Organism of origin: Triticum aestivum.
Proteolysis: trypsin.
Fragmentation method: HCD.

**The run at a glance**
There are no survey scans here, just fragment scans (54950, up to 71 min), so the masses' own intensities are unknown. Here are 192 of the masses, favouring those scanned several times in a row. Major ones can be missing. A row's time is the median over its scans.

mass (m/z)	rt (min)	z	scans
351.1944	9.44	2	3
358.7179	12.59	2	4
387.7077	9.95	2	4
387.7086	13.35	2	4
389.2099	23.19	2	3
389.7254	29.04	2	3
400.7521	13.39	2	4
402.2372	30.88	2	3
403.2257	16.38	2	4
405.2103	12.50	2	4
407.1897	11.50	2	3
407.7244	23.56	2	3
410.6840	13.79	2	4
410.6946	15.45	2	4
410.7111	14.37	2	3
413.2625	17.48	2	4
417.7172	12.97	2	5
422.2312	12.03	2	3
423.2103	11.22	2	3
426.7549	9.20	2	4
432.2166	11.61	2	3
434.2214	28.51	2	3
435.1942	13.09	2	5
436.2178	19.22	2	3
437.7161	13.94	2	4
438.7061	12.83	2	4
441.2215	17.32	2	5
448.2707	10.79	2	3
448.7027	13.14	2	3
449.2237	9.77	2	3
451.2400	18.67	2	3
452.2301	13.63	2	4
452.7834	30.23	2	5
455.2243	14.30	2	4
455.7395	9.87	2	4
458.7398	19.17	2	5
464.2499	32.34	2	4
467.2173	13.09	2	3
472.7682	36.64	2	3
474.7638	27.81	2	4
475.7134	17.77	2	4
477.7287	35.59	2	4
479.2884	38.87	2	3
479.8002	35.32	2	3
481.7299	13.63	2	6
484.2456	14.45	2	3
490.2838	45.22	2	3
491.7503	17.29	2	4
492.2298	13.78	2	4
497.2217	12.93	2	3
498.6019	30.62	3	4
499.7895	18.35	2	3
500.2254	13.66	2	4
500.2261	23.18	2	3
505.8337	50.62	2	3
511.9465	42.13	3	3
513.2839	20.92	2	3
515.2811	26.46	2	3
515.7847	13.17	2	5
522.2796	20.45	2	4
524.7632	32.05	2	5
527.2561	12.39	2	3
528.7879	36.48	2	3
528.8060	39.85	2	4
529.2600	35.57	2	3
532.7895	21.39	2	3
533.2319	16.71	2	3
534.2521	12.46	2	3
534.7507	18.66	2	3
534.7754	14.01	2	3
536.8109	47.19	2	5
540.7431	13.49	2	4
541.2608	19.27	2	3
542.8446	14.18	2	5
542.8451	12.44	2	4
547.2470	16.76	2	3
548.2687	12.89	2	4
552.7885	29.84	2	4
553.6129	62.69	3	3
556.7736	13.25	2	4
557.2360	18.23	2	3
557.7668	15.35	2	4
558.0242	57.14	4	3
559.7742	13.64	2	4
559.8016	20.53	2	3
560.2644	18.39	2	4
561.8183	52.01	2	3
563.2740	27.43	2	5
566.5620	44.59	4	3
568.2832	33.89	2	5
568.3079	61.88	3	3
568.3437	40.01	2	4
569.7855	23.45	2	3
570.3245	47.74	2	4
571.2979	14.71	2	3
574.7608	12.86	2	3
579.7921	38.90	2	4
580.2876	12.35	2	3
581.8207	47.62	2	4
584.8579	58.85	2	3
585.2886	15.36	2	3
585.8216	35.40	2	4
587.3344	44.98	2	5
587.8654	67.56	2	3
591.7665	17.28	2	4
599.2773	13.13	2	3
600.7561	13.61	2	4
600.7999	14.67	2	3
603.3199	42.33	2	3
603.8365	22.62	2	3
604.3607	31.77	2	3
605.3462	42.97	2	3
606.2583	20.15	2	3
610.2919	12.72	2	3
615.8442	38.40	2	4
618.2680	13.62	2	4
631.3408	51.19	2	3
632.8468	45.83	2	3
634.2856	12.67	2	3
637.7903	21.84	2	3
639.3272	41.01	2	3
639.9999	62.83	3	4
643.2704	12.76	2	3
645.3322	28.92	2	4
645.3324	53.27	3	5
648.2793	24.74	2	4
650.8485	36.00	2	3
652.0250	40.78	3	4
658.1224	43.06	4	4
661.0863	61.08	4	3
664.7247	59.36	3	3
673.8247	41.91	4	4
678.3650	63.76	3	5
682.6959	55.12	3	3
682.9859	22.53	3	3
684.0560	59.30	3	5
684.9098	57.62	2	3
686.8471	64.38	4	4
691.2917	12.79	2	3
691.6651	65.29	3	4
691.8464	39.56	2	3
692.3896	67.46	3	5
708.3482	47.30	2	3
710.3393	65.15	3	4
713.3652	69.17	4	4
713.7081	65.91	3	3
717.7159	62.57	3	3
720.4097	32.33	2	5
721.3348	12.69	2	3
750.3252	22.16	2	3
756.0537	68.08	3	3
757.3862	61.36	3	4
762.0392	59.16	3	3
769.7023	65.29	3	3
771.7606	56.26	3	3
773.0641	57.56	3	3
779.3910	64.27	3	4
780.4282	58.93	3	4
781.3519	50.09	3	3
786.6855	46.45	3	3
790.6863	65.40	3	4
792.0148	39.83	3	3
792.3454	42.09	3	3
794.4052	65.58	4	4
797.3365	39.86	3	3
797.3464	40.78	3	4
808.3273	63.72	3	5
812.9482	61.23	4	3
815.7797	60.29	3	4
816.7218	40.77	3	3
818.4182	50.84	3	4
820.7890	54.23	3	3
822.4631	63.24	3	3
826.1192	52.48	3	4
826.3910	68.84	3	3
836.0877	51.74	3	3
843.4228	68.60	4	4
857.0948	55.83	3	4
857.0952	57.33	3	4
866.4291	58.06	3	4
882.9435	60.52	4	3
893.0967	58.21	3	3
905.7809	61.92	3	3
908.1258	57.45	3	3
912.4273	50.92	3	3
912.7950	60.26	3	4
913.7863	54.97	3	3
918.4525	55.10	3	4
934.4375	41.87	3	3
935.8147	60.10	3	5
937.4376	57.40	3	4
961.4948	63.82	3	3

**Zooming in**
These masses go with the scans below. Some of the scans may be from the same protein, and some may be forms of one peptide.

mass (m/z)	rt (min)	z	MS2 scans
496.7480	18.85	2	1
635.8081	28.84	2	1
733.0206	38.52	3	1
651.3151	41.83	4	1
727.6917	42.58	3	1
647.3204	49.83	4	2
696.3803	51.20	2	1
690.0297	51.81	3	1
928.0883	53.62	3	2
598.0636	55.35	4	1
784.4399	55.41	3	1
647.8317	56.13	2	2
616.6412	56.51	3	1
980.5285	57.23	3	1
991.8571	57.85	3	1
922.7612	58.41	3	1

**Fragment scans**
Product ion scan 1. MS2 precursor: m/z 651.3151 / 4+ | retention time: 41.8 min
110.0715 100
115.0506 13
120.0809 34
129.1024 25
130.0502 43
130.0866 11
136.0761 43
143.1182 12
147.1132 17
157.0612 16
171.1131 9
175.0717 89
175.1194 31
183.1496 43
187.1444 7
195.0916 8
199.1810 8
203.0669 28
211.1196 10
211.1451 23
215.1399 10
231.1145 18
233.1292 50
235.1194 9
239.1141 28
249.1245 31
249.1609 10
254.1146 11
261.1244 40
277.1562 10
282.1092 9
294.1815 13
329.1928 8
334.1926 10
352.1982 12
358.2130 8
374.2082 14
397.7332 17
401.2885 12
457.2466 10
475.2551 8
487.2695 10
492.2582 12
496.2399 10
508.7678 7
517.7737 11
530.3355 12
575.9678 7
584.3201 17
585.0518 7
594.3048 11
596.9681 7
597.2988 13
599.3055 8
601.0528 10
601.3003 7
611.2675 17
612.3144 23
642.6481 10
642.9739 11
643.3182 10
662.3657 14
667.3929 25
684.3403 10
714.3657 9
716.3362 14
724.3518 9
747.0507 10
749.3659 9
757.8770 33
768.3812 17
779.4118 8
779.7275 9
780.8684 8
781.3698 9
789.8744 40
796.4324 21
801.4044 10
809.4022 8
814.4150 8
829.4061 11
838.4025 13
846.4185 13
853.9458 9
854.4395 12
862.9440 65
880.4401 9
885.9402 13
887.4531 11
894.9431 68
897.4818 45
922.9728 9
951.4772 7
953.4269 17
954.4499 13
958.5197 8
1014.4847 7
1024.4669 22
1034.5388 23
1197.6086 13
Matched peaks: 175.12 y1, 401.29 y3, 530.34 y4, 667.39 y5, 796.43 y6, 897.48 y7, 1034.54 y8, 517.77 y8++, 1197.61 y9, 599.31 y9++, 716.34 y11++, 789.87 y12++, 846.42 y13++, 894.94 y14++, 596.97 y14+++, 642.65 y15+++, 768.38 y18+++, 203.07 b2, 779.41 y6-NH3, 508.77 y8-H2O++, 684.34 y11-CH4SO++, 757.88 y12-CH4SO++, 780.87 y12-H2O++, 781.37 y12-NH3++, 814.42 y13-CH4SO++, 862.94 y14-CH4SO++, 885.94 y14-H2O++, 282.11 b3-H2O, 175.07 a2, 183.15 internal-PI-CO, 211.12 internal-TH-CO, 211.15 internal-PI, 233.13 internal-PY-CO, 235.12 internal-HP, 239.11 internal-TH, 249.16 internal-YL-CO, 261.12 internal-PY, 277.16 internal-YL, 352.20 internal-LTH, 358.21 internal-PIF, 374.21 internal-PYL, 475.26 internal-PYLT, 612.31 internal-PYLTH, 110.07 imm(H), 120.08 imm(F), 136.08 imm(Y), 597.30 y14+++ iso1
Call: DSPYLTHPIFSM[Oxidation]YHTEHELLR 99%
Source protein: Glycine cleavage system P protein (LOC123070375, A0A9R1JUM5)
Looks chimeric with: LTGVTGGDQVAAAM[Oxidation]GIYGPR [z=3] - 215.14 b2, 329.19 y3, 492.26 y4, 662.37 y6, 809.40 y7, 829.41 b9, 880.44 y8, 951.48 y9

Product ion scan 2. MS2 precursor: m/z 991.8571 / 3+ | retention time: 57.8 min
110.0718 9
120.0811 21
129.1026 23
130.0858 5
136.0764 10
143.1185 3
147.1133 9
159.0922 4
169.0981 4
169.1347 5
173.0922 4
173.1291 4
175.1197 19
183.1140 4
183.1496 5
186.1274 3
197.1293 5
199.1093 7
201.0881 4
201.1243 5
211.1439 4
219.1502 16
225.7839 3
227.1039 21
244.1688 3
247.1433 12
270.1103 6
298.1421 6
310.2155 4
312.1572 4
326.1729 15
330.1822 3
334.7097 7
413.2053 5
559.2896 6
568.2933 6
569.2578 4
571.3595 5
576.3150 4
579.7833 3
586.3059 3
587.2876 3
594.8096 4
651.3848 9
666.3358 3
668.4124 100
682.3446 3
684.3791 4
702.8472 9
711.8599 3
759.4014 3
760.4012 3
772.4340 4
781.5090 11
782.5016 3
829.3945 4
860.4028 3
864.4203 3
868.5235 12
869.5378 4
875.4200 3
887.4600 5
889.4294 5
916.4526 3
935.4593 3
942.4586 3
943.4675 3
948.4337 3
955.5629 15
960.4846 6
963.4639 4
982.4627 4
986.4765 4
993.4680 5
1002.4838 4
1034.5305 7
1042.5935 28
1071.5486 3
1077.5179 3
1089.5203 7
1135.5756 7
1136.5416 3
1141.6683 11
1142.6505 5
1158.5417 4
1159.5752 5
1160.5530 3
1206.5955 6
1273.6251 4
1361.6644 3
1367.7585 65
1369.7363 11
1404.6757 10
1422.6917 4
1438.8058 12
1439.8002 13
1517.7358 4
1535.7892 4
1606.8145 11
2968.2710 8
Matched peaks: 175.12 y1, 571.36 y5, 668.41 y6, 334.71 y6++, 868.52 y8, 955.56 y9, 1042.59 y10, 1141.67 y11, 1367.76 y13, 684.38 y13++, 1438.81 y14, 247.14 b2, 576.32 b6, 772.43 b8, 887.46 b9, 1034.53 b10, 1135.58 b11, 568.29 b11++, 1206.60 b12, 1422.69 b14, 711.86 b14++, 1535.79 b15, 1606.81 b16, 651.38 y6-NH3, 559.29 b6-NH3, 594.81 b12-H2O++, 1404.68 b14-H2O, 702.85 b14-H2O++, 1517.74 b15-H2O, 219.15 a2, 169.10 internal-AP, 169.13 internal-PV-CO, 173.09 internal-TA, 173.13 internal-SI-CO, 183.11 internal-SI-H2O, 183.15 internal-IP-CO, 197.13 internal-PV, 199.11 internal-PE-CO, 201.09 internal-AE, 201.12 internal-SI, 211.14 internal-IP, 227.10 internal-PE, 298.14 internal-APE, 312.16 internal-PVD, 326.17 internal-PEV, 413.21 internal-PEVS, 120.08 imm(F), 1439.80 y14 iso1
Call: VFSGGKPVDFTAESIAPEVSSSIPPSLVR 99%
Source protein: Glycine cleavage system P protein (LOC123070375, A0A9R1JUM5)

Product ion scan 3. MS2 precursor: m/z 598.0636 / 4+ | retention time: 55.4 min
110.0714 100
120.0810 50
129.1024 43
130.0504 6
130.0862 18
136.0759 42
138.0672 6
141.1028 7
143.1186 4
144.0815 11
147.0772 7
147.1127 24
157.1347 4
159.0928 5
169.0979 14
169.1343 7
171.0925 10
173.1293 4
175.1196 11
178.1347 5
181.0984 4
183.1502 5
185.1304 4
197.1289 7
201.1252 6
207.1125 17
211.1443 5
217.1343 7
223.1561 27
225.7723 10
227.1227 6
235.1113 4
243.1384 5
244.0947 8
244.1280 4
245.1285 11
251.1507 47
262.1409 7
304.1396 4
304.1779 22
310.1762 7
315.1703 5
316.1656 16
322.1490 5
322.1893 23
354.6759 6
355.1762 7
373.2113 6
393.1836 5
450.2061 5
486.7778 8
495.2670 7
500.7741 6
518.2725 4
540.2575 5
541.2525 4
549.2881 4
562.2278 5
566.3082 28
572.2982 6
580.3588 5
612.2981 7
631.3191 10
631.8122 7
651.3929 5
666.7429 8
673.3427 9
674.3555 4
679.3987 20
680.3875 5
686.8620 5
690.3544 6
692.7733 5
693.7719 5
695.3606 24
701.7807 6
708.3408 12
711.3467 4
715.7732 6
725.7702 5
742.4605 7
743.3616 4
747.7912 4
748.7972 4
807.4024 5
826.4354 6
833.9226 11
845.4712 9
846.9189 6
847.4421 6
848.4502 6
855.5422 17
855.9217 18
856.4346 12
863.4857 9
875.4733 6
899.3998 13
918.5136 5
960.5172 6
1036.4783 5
Matched peaks: nothing assigned
Call: unidentified

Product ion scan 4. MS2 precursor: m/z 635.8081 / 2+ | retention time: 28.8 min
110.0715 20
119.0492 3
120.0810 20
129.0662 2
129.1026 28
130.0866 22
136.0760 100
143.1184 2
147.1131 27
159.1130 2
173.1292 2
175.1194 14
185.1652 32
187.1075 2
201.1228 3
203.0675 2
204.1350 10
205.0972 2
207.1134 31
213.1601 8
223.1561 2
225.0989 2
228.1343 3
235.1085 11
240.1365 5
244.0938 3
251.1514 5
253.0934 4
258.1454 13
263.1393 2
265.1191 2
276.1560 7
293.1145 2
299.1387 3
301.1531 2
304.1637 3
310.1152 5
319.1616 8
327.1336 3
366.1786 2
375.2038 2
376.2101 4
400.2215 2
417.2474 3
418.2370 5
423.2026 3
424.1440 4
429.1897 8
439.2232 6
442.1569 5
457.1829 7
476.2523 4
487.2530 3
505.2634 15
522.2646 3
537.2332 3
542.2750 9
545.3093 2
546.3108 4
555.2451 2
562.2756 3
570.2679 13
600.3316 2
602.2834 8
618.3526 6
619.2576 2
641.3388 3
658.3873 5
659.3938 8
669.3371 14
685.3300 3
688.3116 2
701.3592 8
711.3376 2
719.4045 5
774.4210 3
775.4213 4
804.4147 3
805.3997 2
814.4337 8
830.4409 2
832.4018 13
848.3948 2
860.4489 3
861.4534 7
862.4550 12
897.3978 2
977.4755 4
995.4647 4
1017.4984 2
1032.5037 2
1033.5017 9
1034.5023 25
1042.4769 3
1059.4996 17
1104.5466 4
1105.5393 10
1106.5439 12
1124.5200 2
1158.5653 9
Matched peaks: 147.11 y1, 276.16 y2, 439.22 y3, 602.28 y4, 701.36 y5, 814.43 y6, 476.25 y7++, 562.28 y9++, 205.10 b2, 457.18 b4, 570.27 b5, 669.34 b6, 832.40 b7, 995.46 b8, 129.10 y1-H2O, 130.09 y1-NH3, 258.15 y2-H2O, 1105.54 y9-H2O, 429.19 a4, 542.28 a5, 641.34 a6, 185.17 internal-LV-CO, 213.16 internal-LV, 223.16 internal-HL-CO, 225.10 internal-DH-CO, 251.15 internal-HL, 253.09 internal-DH, 263.14 internal-VY, 265.12 internal-YE-CO, 293.11 internal-YE, 299.14 internal-YY-CO, 310.12 internal-GDH, 327.13 internal-YY, 366.18 internal-DHL, 423.20 internal-GDHL, 555.25 internal-VYYE, 110.07 imm(H), 120.08 imm(F), 136.08 imm(Y), 1106.54 y9-H2O iso1
Call: FGDHLVYYEK 99%
Source protein: DUF538 domain-containing protein (CFC21_056274, A0A9R1GIH9)

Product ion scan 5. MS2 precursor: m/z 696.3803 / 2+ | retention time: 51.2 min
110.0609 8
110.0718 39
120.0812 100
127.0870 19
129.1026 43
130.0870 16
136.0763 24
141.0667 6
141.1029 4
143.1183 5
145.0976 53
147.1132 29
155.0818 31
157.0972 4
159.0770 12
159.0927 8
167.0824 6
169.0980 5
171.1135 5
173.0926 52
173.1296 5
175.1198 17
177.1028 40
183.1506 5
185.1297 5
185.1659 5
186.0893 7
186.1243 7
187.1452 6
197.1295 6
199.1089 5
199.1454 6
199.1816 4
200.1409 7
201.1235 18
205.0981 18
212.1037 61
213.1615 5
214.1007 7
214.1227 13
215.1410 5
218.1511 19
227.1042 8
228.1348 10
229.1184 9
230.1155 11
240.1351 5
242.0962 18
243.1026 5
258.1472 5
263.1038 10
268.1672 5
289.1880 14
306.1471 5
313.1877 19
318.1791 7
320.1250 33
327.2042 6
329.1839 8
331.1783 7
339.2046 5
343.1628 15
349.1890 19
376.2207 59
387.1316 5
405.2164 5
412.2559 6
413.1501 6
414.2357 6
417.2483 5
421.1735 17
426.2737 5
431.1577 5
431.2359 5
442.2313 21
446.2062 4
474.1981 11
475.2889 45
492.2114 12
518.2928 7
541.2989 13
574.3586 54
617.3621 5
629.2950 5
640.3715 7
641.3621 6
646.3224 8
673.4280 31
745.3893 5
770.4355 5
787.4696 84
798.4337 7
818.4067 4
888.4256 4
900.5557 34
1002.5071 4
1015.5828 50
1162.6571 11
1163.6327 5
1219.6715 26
Matched peaks: 147.11 y1, 218.15 y2, 289.19 y3, 376.22 y4, 475.29 y5, 574.36 y6, 673.43 y7, 787.47 y8, 900.56 y9, 1015.58 y10, 1162.66 y11, 1219.67 y12, 173.09 b2, 230.12 b3, 492.21 b5, 818.41 b8, 129.10 y1-H2O, 130.09 y1-NH3, 200.14 y2-H2O, 201.12 y2-NH3, 155.08 b2-H2O, 212.10 b3-H2O, 474.20 b5-H2O, 145.10 a2, 141.07 internal-TG-H2O, 159.08 internal-TG, 177.10 internal-GF-CO, 199.15 internal-VV, 205.10 internal-GF, 228.13 internal-IN, 229.12 internal-DI, 240.14 internal-VSA-H2O, 258.15 internal-VSA, 263.10 internal-FD, 306.15 internal-TGF, 313.19 internal-NVV, 320.13 internal-GFD, 327.20 internal-INV, 329.18 internal-VSAA, 343.16 internal-DIN, 412.26 internal-NVVV, 421.17 internal-TGFD, 426.27 internal-INVV, 442.23 internal-DINV, 120.08 imm(F)
Call: ATGFDINVVVSAAK 99%
Source protein: Glycine cleavage system P protein (LOC123070375, A0A9R1JUM5)
Looks chimeric with: EASHVEGFSPELALVTVGGGK [z=3] - 318.18 y4, 417.25 y5, 518.29 y6, 617.36 y7

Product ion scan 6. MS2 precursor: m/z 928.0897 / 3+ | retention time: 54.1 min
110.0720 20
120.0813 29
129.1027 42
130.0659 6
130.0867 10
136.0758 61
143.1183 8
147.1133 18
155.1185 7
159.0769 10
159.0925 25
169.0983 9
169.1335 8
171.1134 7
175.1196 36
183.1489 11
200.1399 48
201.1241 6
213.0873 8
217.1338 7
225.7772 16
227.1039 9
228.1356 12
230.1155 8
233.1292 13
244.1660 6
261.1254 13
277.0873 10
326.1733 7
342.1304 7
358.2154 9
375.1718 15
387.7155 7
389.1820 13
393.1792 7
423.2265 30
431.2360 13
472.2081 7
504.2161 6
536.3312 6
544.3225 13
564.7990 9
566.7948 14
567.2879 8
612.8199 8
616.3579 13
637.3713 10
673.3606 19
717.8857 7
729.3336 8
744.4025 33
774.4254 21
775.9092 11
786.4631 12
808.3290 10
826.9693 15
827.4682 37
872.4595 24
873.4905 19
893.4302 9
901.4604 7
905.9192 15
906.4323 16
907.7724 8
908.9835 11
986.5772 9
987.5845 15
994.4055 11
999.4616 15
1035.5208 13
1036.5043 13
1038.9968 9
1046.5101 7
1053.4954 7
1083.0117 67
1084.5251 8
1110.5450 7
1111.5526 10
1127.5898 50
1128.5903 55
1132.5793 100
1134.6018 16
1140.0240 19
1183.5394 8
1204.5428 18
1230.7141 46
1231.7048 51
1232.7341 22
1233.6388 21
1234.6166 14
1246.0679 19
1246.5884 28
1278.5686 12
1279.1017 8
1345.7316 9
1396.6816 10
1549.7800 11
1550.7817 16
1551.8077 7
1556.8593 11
Matched peaks: nothing assigned
Call: no reliable match

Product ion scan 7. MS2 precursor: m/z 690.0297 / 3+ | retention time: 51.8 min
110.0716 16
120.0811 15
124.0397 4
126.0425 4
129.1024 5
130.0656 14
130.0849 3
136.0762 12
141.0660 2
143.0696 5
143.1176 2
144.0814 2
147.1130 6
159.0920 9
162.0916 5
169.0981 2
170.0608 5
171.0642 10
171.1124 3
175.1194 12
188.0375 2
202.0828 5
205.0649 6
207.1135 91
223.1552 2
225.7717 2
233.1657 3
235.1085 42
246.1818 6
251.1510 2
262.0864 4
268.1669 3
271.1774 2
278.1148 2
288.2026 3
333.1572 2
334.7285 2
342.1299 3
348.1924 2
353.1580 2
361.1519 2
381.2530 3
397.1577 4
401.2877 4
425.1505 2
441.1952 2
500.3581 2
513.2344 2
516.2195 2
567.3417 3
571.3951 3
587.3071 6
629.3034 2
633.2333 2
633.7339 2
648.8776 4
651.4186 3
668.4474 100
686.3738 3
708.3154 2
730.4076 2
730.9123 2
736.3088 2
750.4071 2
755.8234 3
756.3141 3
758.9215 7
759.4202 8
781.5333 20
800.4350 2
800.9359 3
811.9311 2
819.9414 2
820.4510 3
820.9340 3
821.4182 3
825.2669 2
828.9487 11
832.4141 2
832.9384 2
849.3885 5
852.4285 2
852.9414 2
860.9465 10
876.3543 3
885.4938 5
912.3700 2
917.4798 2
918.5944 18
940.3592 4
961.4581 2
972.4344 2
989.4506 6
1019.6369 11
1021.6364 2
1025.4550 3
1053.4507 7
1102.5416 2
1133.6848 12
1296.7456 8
Matched peaks: 175.12 y1, 288.20 y2, 401.29 y3, 500.36 y4, 571.40 y5, 668.45 y6, 334.73 y6++, 781.53 y7, 918.59 y8, 1019.64 y9, 1133.68 y10, 567.34 y10++, 1296.75 y11, 648.88 y11++, 730.41 y12++, 758.92 y13++, 860.95 y15++, 917.48 y16++, 235.11 b2, 348.19 b3, 271.18 y2-NH3, 651.42 y6-NH3, 750.41 y13-NH3++, 828.95 y15-CH4SO++, 852.43 y15-NH3++, 885.49 y16-CH4SO++, 207.11 a2, 143.12 internal-IG-CO, 169.10 internal-PA, 171.11 internal-IG, 205.06 internal-GM[Oxidation], 223.16 internal-HI-CO, 251.15 internal-HI, 262.09 internal-GM[Oxidation]G, 268.17 internal-PAV, 278.11 internal-YN, 353.16 internal-NTH, 381.25 internal-IPAV, 425.15 internal-GM[Oxidation]GY, 516.22 internal-YNTH, 110.07 imm(H), 120.08 imm(F), 136.08 imm(Y), 730.91 y12++ iso1, 759.42 y13++ iso1
Call: SFIGM[Oxidation]GYYNTHIPAVILR 99%
Source protein: Glycine cleavage system P protein (LOC123070375, A0A9R1JUM5)

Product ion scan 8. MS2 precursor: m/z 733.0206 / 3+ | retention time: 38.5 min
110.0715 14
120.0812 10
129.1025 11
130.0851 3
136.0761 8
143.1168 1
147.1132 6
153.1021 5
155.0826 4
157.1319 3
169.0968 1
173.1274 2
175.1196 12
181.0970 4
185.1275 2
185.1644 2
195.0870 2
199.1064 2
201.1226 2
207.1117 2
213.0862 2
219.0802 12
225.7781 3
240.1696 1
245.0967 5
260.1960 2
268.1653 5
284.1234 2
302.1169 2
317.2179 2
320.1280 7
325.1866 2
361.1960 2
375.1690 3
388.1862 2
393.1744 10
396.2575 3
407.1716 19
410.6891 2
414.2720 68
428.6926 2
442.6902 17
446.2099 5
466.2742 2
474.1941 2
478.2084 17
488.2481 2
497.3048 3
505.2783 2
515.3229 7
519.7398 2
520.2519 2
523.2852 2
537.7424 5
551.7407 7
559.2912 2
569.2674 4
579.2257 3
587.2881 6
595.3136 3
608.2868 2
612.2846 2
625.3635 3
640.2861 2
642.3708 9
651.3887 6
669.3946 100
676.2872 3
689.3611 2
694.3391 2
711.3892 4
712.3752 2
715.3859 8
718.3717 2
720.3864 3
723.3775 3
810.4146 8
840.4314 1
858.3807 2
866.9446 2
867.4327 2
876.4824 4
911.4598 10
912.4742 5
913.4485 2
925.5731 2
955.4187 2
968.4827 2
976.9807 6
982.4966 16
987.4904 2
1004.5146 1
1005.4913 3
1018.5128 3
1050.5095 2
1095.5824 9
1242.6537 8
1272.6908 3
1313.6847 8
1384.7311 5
Matched peaks: 175.12 y1, 466.27 y3, 595.31 y4, 723.38 y5, 810.41 y6, 911.46 y7, 982.50 y8, 1095.58 y9, 1242.65 y10, 1313.68 y11, 1384.73 y12, 866.94 y16++, 976.98 y18++, 1050.51 y19++, 245.10 b2, 302.12 b3, 579.23 b6, 676.29 b7, 407.17 b8++, 442.69 b9++, 955.42 b10, 478.21 b10++, 551.74 b11++, 608.29 b12++, 694.34 b14++, 968.48 y18-NH3++, 1018.51 y19-CH4SO++, 181.10 b2-CH4SO, 375.17 internal-YGGP, 388.19 internal-ATSQ, 110.07 imm(H), 120.08 imm(F), 136.08 imm(Y)
Call: PM[Oxidation]GYGGPHAAFLATSQEYKR 98%
Source protein: Glycine cleavage system P protein (LOC123070375, A0A9R1JUM5)

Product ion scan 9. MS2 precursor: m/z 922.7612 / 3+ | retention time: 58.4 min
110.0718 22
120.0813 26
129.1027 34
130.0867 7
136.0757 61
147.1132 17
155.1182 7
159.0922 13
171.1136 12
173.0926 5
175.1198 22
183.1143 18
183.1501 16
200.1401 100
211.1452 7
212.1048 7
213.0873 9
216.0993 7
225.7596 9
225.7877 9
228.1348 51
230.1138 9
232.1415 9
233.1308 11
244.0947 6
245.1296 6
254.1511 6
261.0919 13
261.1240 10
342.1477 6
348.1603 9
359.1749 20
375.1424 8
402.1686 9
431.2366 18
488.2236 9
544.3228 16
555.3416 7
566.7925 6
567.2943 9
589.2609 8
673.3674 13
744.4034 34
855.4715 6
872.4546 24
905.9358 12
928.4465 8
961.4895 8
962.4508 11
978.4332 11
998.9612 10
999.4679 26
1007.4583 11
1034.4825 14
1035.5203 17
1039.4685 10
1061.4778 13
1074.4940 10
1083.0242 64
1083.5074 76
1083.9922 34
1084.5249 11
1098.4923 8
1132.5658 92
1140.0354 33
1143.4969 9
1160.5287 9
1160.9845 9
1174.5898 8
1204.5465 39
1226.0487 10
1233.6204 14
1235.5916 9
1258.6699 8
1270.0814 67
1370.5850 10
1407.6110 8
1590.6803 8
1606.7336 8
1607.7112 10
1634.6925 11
Matched peaks: nothing assigned
Call: no confident match

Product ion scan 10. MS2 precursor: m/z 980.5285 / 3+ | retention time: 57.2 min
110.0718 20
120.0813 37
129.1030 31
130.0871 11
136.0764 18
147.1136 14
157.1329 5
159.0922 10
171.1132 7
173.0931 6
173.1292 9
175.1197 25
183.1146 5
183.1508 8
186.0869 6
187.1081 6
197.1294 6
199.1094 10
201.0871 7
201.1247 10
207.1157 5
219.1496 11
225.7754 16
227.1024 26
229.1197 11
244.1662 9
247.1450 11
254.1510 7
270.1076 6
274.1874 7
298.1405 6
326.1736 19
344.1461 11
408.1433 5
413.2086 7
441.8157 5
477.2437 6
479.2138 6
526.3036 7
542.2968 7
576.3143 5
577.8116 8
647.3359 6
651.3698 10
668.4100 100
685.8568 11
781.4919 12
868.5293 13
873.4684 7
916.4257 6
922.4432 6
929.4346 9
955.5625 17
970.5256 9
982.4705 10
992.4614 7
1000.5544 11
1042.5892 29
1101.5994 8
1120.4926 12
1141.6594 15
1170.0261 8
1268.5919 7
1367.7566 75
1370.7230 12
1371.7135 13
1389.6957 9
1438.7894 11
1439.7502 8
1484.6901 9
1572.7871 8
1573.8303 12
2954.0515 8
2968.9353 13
Matched peaks: 175.12 y1, 274.19 y2, 668.41 y6, 781.49 y7, 868.53 y8, 955.56 y9, 1042.59 y10, 1141.66 y11, 1367.76 y13, 1438.79 y14, 970.53 y19++, 247.15 b2, 576.31 b6, 1000.55 b10, 1101.60 b11, 542.30 b11-H2O++, 577.81 b12-H2O++, 685.86 b14-H2O++, 219.15 a2, 173.09 internal-TA, 173.13 internal-SI-CO, 183.11 internal-SI-H2O, 187.11 internal-VS, 197.13 internal-PV, 199.11 internal-PE-CO, 201.09 internal-AE, 201.12 internal-SI, 227.10 internal-PE, 229.12 internal-DL, 298.14 internal-APE, 326.17 internal-PEV, 120.08 imm(F)
Call: VFSGGKPVDLTAESIAPEVSSSIPPSLVR 99%
Source protein: a variant or close relative of Glycine cleavage system P protein (LOC123070375, A0A9R1JUM5)

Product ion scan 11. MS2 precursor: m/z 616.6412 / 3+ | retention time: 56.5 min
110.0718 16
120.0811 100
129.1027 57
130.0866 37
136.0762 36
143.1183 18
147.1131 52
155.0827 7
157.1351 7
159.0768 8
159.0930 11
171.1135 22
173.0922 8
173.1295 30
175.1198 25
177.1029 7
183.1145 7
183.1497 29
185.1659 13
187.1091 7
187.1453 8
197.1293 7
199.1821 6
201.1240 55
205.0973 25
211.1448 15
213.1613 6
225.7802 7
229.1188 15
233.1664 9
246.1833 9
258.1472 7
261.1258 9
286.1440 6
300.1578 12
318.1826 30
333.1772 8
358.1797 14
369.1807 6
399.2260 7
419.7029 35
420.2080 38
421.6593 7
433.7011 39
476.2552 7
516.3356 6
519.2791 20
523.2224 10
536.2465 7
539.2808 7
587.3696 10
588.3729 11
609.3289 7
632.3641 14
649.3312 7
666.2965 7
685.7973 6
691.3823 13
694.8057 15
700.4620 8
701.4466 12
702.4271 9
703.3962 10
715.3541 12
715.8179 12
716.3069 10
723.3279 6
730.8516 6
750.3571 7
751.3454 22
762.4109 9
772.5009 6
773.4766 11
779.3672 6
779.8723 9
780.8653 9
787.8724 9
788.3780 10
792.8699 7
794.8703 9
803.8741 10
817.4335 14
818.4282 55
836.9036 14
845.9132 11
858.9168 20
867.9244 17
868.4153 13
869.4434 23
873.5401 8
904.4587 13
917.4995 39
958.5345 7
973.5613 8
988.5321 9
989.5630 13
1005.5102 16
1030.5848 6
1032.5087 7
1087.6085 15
Matched peaks: 147.11 y1, 246.18 y2, 609.33 y5, 869.44 y7, 867.92 y15++, 171.11 b2, 129.10 y1-H2O, 130.09 y1-NH3, 779.87 y13-H2O++, 858.92 y15-H2O++, 143.12 a2, 258.15 internal-GTV, 523.22 internal-PYFD, 120.08 imm(F), 136.08 imm(Y)
Call: LGTVTVQELPYFDTVK with a calcium ion in place of two protons (+37.947 Da) (unlocalised) 40%
Source protein: Glycine cleavage system P protein (LOC123070375, A0A9R1JUM5), if the peptide is right

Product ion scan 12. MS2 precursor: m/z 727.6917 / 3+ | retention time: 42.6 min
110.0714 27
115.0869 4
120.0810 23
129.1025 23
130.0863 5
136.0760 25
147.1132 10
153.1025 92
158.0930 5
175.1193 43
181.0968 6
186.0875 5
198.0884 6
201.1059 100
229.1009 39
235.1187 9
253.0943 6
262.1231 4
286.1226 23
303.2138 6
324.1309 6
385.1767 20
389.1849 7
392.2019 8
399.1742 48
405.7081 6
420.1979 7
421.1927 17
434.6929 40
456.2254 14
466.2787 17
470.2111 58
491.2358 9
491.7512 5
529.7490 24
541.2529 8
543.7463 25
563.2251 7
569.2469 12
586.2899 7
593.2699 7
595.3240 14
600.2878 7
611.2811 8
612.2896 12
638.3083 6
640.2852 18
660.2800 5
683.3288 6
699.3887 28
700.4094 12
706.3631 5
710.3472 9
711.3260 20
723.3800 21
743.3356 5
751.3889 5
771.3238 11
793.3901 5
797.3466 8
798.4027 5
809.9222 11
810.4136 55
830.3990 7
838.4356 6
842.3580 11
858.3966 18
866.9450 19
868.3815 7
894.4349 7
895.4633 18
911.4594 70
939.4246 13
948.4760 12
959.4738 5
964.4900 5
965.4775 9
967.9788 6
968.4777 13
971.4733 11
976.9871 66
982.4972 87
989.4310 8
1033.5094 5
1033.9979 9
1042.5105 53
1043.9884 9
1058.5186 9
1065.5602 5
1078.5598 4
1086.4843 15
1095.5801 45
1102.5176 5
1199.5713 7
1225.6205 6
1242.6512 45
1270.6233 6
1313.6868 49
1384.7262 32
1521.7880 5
Compared with scan 8, this peptide measures about 15.99 Da lighter. The peaks in common include scan 8's y7, y8, y9, y10, y11, y12, y16++ and y18++. Shifted by that mass, divided by the ion's charge: scan 8's b3 to 286.12, b6 to 563.23, b8++ to 399.17, b9++ to 434.69, b10 to 939.42.
Matched peaks: 175.12 y1, 303.21 y2, 466.28 y3, 595.32 y4, 723.38 y5, 810.41 y6, 405.71 y6++, 911.46 y7, 982.50 y8, 491.75 y8++, 1095.58 y9, 1242.65 y10, 1313.69 y11, 1384.73 y12, 1521.79 y13, 809.92 y14++, 838.44 y15++, 866.95 y16++, 948.48 y17++, 976.99 y18++, 1042.51 y19++, 229.10 b2, 286.12 b3, 563.23 b6, 660.28 b7, 797.35 b8, 399.17 b8++, 868.38 b9, 434.69 b9++, 939.42 b10, 470.21 b10++, 1086.48 b11, 543.75 b11++, 1199.57 b12, 600.29 b12++, 858.40 b17++, 158.09 y1-NH3, 793.39 y6-NH3, 894.43 y7-NH3, 964.49 y8-H2O, 965.48 y8-NH3, 1078.56 y9-NH3, 1225.62 y10-NH3, 967.98 y18-H2O++, 968.48 y18-NH3++, 1033.51 y19-H2O++, 1034.00 y19-NH3++, 201.11 a2, 235.12 internal-PH, 110.07 imm(H), 120.08 imm(F), 136.08 imm(Y)
Call: PMGYGGPHAAFLATSQEYKR 99%
Source protein: Glycine cleavage system P protein (LOC123070375, A0A9R1JUM5)

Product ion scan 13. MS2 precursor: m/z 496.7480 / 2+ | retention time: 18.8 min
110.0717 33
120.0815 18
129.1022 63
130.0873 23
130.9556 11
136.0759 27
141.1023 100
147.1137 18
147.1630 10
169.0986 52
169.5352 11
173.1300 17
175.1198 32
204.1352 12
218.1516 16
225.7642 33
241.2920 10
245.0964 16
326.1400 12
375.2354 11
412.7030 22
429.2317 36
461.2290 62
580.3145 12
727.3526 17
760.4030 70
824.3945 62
Matched peaks: 147.11 y1, 204.14 y2, 580.31 y5, 727.35 y6, 824.39 y7, 412.70 y7++, 461.23 y8++, 169.10 b2, 129.10 y1-H2O, 130.09 y1-NH3, 760.40 y7-CH4SO, 429.23 y8-CH4SO++, 141.10 a2, 245.10 internal-PM[Oxidation], 120.08 imm(F)
Call: APPM[Oxidation]QFTGK 99%
Source protein: Glycine cleavage system P protein (LOC123070375, A0A9R1JUM5)

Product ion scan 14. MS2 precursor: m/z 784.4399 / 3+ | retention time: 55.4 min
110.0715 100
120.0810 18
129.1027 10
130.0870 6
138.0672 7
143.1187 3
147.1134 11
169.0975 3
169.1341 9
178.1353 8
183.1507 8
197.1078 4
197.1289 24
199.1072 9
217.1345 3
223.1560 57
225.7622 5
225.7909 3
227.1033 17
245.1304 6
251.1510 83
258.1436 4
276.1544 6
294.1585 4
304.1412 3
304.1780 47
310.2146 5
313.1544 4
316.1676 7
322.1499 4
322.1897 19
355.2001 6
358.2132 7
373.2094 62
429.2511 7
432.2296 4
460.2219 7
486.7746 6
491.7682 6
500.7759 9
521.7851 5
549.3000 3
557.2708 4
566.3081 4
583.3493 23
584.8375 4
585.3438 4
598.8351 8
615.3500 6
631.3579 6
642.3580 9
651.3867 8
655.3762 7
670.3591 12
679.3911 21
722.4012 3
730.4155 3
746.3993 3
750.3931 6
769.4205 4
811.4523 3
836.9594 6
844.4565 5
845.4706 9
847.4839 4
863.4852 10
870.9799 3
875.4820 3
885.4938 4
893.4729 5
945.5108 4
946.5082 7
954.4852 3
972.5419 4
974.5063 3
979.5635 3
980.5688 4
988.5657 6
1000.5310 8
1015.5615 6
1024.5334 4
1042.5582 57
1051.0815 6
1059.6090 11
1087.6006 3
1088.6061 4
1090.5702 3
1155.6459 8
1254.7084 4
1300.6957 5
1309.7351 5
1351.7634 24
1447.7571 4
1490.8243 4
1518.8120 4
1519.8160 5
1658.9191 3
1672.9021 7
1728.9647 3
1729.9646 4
Matched peaks: 147.11 y1, 276.15 y2, 373.21 y3, 583.35 y5, 730.42 y6, 844.46 y8, 945.51 y9, 1042.56 y10, 521.79 y10++, 1155.65 y11, 1254.71 y12, 1351.76 y13, 1672.90 y16, 836.96 y16++, 1015.56 y19++, 1051.08 y20++, 251.15 b2, 322.19 b3, 566.31 b5, 679.39 b6, 863.49 b8, 1000.53 b9, 500.78 b9++, 549.30 b10++, 598.84 b11++, 1309.74 b12, 655.38 b12++, 811.45 b16++, 129.10 y1-H2O, 130.09 y1-NH3, 258.14 y2-H2O, 355.20 y3-H2O, 769.42 y7-H2O, 1024.53 y10-H2O, 304.18 b3-H2O, 845.47 b8-H2O, 491.77 b9-H2O++, 223.16 a2, 972.54 a9, 169.10 internal-AP, 169.13 internal-PV-CO, 197.13 internal-PV, 199.11 internal-PT, 217.13 internal-PF-CO, 227.10 internal-PE, 245.13 internal-PF, 304.14 internal-PSH-H2O, 310.21 internal-PVI, 313.15 internal-PTGG, 316.17 internal-APF, 322.15 internal-PSH, 358.21 internal-PFL, 429.25 internal-LAPF, 460.22 internal-PTGGF, 557.27 internal-PTGGFP, 631.36 internal-PSHPVI, 110.07 imm(H), 120.08 imm(F)
Call: HLAPFLPSHPVIPTGGFPLPEK 90%
Source protein: Glycine cleavage system P protein (LOC123070375, A0A9R1JUM5)

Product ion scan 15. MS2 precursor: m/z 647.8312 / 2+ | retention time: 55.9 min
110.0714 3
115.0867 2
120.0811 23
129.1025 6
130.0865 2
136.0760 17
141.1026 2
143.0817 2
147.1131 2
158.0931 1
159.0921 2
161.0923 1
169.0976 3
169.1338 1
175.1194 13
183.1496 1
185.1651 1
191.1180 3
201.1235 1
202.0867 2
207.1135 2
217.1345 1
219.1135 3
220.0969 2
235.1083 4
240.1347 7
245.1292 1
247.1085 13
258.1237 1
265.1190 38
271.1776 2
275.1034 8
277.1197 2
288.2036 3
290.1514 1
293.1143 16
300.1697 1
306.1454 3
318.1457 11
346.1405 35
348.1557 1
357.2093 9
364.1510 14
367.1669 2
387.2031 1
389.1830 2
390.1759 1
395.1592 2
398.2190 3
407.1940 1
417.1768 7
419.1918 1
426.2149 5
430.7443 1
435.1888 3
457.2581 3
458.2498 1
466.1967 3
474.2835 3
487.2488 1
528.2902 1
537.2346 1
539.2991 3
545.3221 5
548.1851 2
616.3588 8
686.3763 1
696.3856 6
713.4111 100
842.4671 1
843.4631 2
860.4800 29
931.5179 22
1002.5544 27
Matched peaks: 175.12 y1, 288.20 y2, 474.28 y3, 545.32 y4, 616.36 y5, 713.41 y6, 357.21 y6++, 860.48 y7, 430.74 y7++, 931.52 y8, 1002.55 y9, 293.11 b2, 364.15 b3, 435.19 b4, 158.09 y1-NH3, 271.18 y2-NH3, 457.26 y3-NH3, 528.29 y4-NH3, 300.17 y5-NH3++, 696.39 y6-NH3, 275.10 b2-H2O, 346.14 b3-H2O, 417.18 b4-H2O, 265.12 a2, 407.19 a4, 115.09 internal-AA-CO, 141.10 internal-PA-CO, 143.08 internal-AA, 169.10 internal-PA, 191.12 internal-AF-CO, 207.11 internal-YA-CO, 217.13 internal-FP-CO, 219.11 internal-AF, 235.11 internal-YA, 240.13 internal-PAA, 245.13 internal-FP, 258.12 internal-AW, 290.15 internal-AAF, 306.15 internal-YAA, 387.20 internal-AAFP, 426.21 internal-PAAW, 539.30 internal-PAAWL, 120.08 imm(F), 136.08 imm(Y), 159.09 imm(W)
Call: EYAAFPAAWLR 99%
Source protein: Glycine cleavage system P protein (LOC123070375, A0A9R1JUM5)

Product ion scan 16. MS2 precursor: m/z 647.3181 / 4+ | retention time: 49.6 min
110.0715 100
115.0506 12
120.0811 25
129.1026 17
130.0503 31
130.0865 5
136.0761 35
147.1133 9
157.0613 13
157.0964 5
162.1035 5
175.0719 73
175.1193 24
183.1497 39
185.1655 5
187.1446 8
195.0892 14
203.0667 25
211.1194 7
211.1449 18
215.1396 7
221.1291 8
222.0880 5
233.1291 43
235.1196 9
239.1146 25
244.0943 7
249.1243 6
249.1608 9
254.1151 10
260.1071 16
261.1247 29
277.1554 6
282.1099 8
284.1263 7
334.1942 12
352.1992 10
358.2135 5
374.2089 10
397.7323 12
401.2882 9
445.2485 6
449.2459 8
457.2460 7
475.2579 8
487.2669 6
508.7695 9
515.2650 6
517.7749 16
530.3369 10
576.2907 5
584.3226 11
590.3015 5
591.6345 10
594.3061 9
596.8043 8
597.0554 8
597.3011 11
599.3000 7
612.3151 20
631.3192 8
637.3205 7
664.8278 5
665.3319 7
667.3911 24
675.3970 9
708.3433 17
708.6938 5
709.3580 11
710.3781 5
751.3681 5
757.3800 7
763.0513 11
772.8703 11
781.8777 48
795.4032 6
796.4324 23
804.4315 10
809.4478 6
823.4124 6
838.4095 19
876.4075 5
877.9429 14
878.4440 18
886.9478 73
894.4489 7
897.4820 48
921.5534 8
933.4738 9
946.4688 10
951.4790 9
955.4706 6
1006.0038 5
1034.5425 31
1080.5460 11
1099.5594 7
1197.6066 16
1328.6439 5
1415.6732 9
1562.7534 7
Compared with scan 1, this peptide measures about 15.99 Da lighter. Recurring here: that scan's y4, y5, y6, y7, y8, y8++, y9 and y9++. Shifted by that mass, divided by the ion's charge: that scan's y11++ to 708.34, y12++ to 781.88, y14++ to 886.95, y14+++ to 591.63, y15+++ to 637.32.
Matched peaks: 175.12 y1, 401.29 y3, 530.34 y4, 667.39 y5, 796.43 y6, 897.48 y7, 449.25 y7++, 1034.54 y8, 517.77 y8++, 1197.61 y9, 599.30 y9++, 1328.64 y10, 664.83 y10++, 1415.67 y11, 708.34 y11++, 1562.75 y12, 781.88 y12++, 886.95 y14++, 591.63 y14+++, 955.47 y15++, 637.32 y15+++, 1006.00 y16++, 708.69 y17+++, 763.05 y18+++, 795.40 y19+++, 596.80 y19++++, 203.07 b2, 508.77 y8-H2O++, 590.30 y9-H2O++, 772.87 y12-H2O++, 877.94 y14-H2O++, 946.47 y15-H2O++, 282.11 b3-H2O, 175.07 a2, 183.15 internal-PI-CO, 187.14 internal-LT-CO, 211.12 internal-TH-CO, 211.14 internal-PI, 215.14 internal-LT, 233.13 internal-PY-CO, 235.12 internal-HP, 239.11 internal-TH, 249.16 internal-YL-CO, 261.12 internal-PY, 277.16 internal-YL, 352.20 internal-LTH, 358.21 internal-PIF, 374.21 internal-PYL, 445.25 internal-PIFS, 475.26 internal-PYLT, 515.27 internal-YLTH, 576.29 internal-PIFSM, 612.32 internal-PYLTH, 110.07 imm(H), 120.08 imm(F), 136.08 imm(Y), 597.06 y19++++ iso1, 597.30 y19++++ iso2, 665.33 y10++ iso1, 878.44 y14-H2O++ iso1
Call: DSPYLTHPIFSMYHTEHELLR 99%
Source protein: Glycine cleavage system P protein (LOC123070375, A0A9R1JUM5)

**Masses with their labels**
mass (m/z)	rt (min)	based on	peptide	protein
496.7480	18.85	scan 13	APPM[Oxidation]QFTGK	Glycine cleavage system P protein (A0A9R1JUM5)
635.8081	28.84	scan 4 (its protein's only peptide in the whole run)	FGDHLVYYEK	DUF538 domain-containing protein (A0A9R1GIH9) (rests on one peptide)
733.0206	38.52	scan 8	PM[Oxidation]GYGGPHAAFLATSQEYKR	Glycine cleavage system P protein (A0A9R1JUM5)
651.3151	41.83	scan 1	DSPYLTHPIFSM[Oxidation]YHTEHELLR	Glycine cleavage system P protein (A0A9R1JUM5)
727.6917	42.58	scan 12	PMGYGGPHAAFLATSQEYKR	Glycine cleavage system P protein (A0A9R1JUM5)
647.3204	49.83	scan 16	DSPYLTHPIFSMYHTEHELLR	Glycine cleavage system P protein (A0A9R1JUM5)
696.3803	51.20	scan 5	ATGFDINVVVSAAK	Glycine cleavage system P protein (A0A9R1JUM5)
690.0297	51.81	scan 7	SFIGM[Oxidation]GYYNTHIPAVILR	Glycine cleavage system P protein (A0A9R1JUM5)
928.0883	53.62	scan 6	unassigned	-
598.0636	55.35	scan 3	unassigned	-
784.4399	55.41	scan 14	HLAPFLPSHPVIPTGGFPLPEK	Glycine cleavage system P protein (A0A9R1JUM5)
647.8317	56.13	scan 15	EYAAFPAAWLR	Glycine cleavage system P protein (A0A9R1JUM5)
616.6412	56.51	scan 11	LGTVTVQELPYFDTVK plus a calcium ion in place of two protons (+37.947 Da), site not determined (only a guess)	Glycine cleavage system P protein (A0A9R1JUM5), if the peptide is right
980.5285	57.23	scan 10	VFSGGKPVDLTAESIAPEVSSSIPPSLVR	a variant or close relative of Glycine cleavage system P protein (A0A9R1JUM5)
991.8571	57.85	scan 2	VFSGGKPVDFTAESIAPEVSSSIPPSLVR	Glycine cleavage system P protein (A0A9R1JUM5)
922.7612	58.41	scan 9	unassigned	-

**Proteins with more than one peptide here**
- Scans 1, 2, 5, 7, 8, 10, 12, 13, 14, 15 and 16: 9 peptides of Glycine cleavage system P protein (LOC123070375, A0A9R1JUM5) or of its close relatives. Scan 11 may belong here too.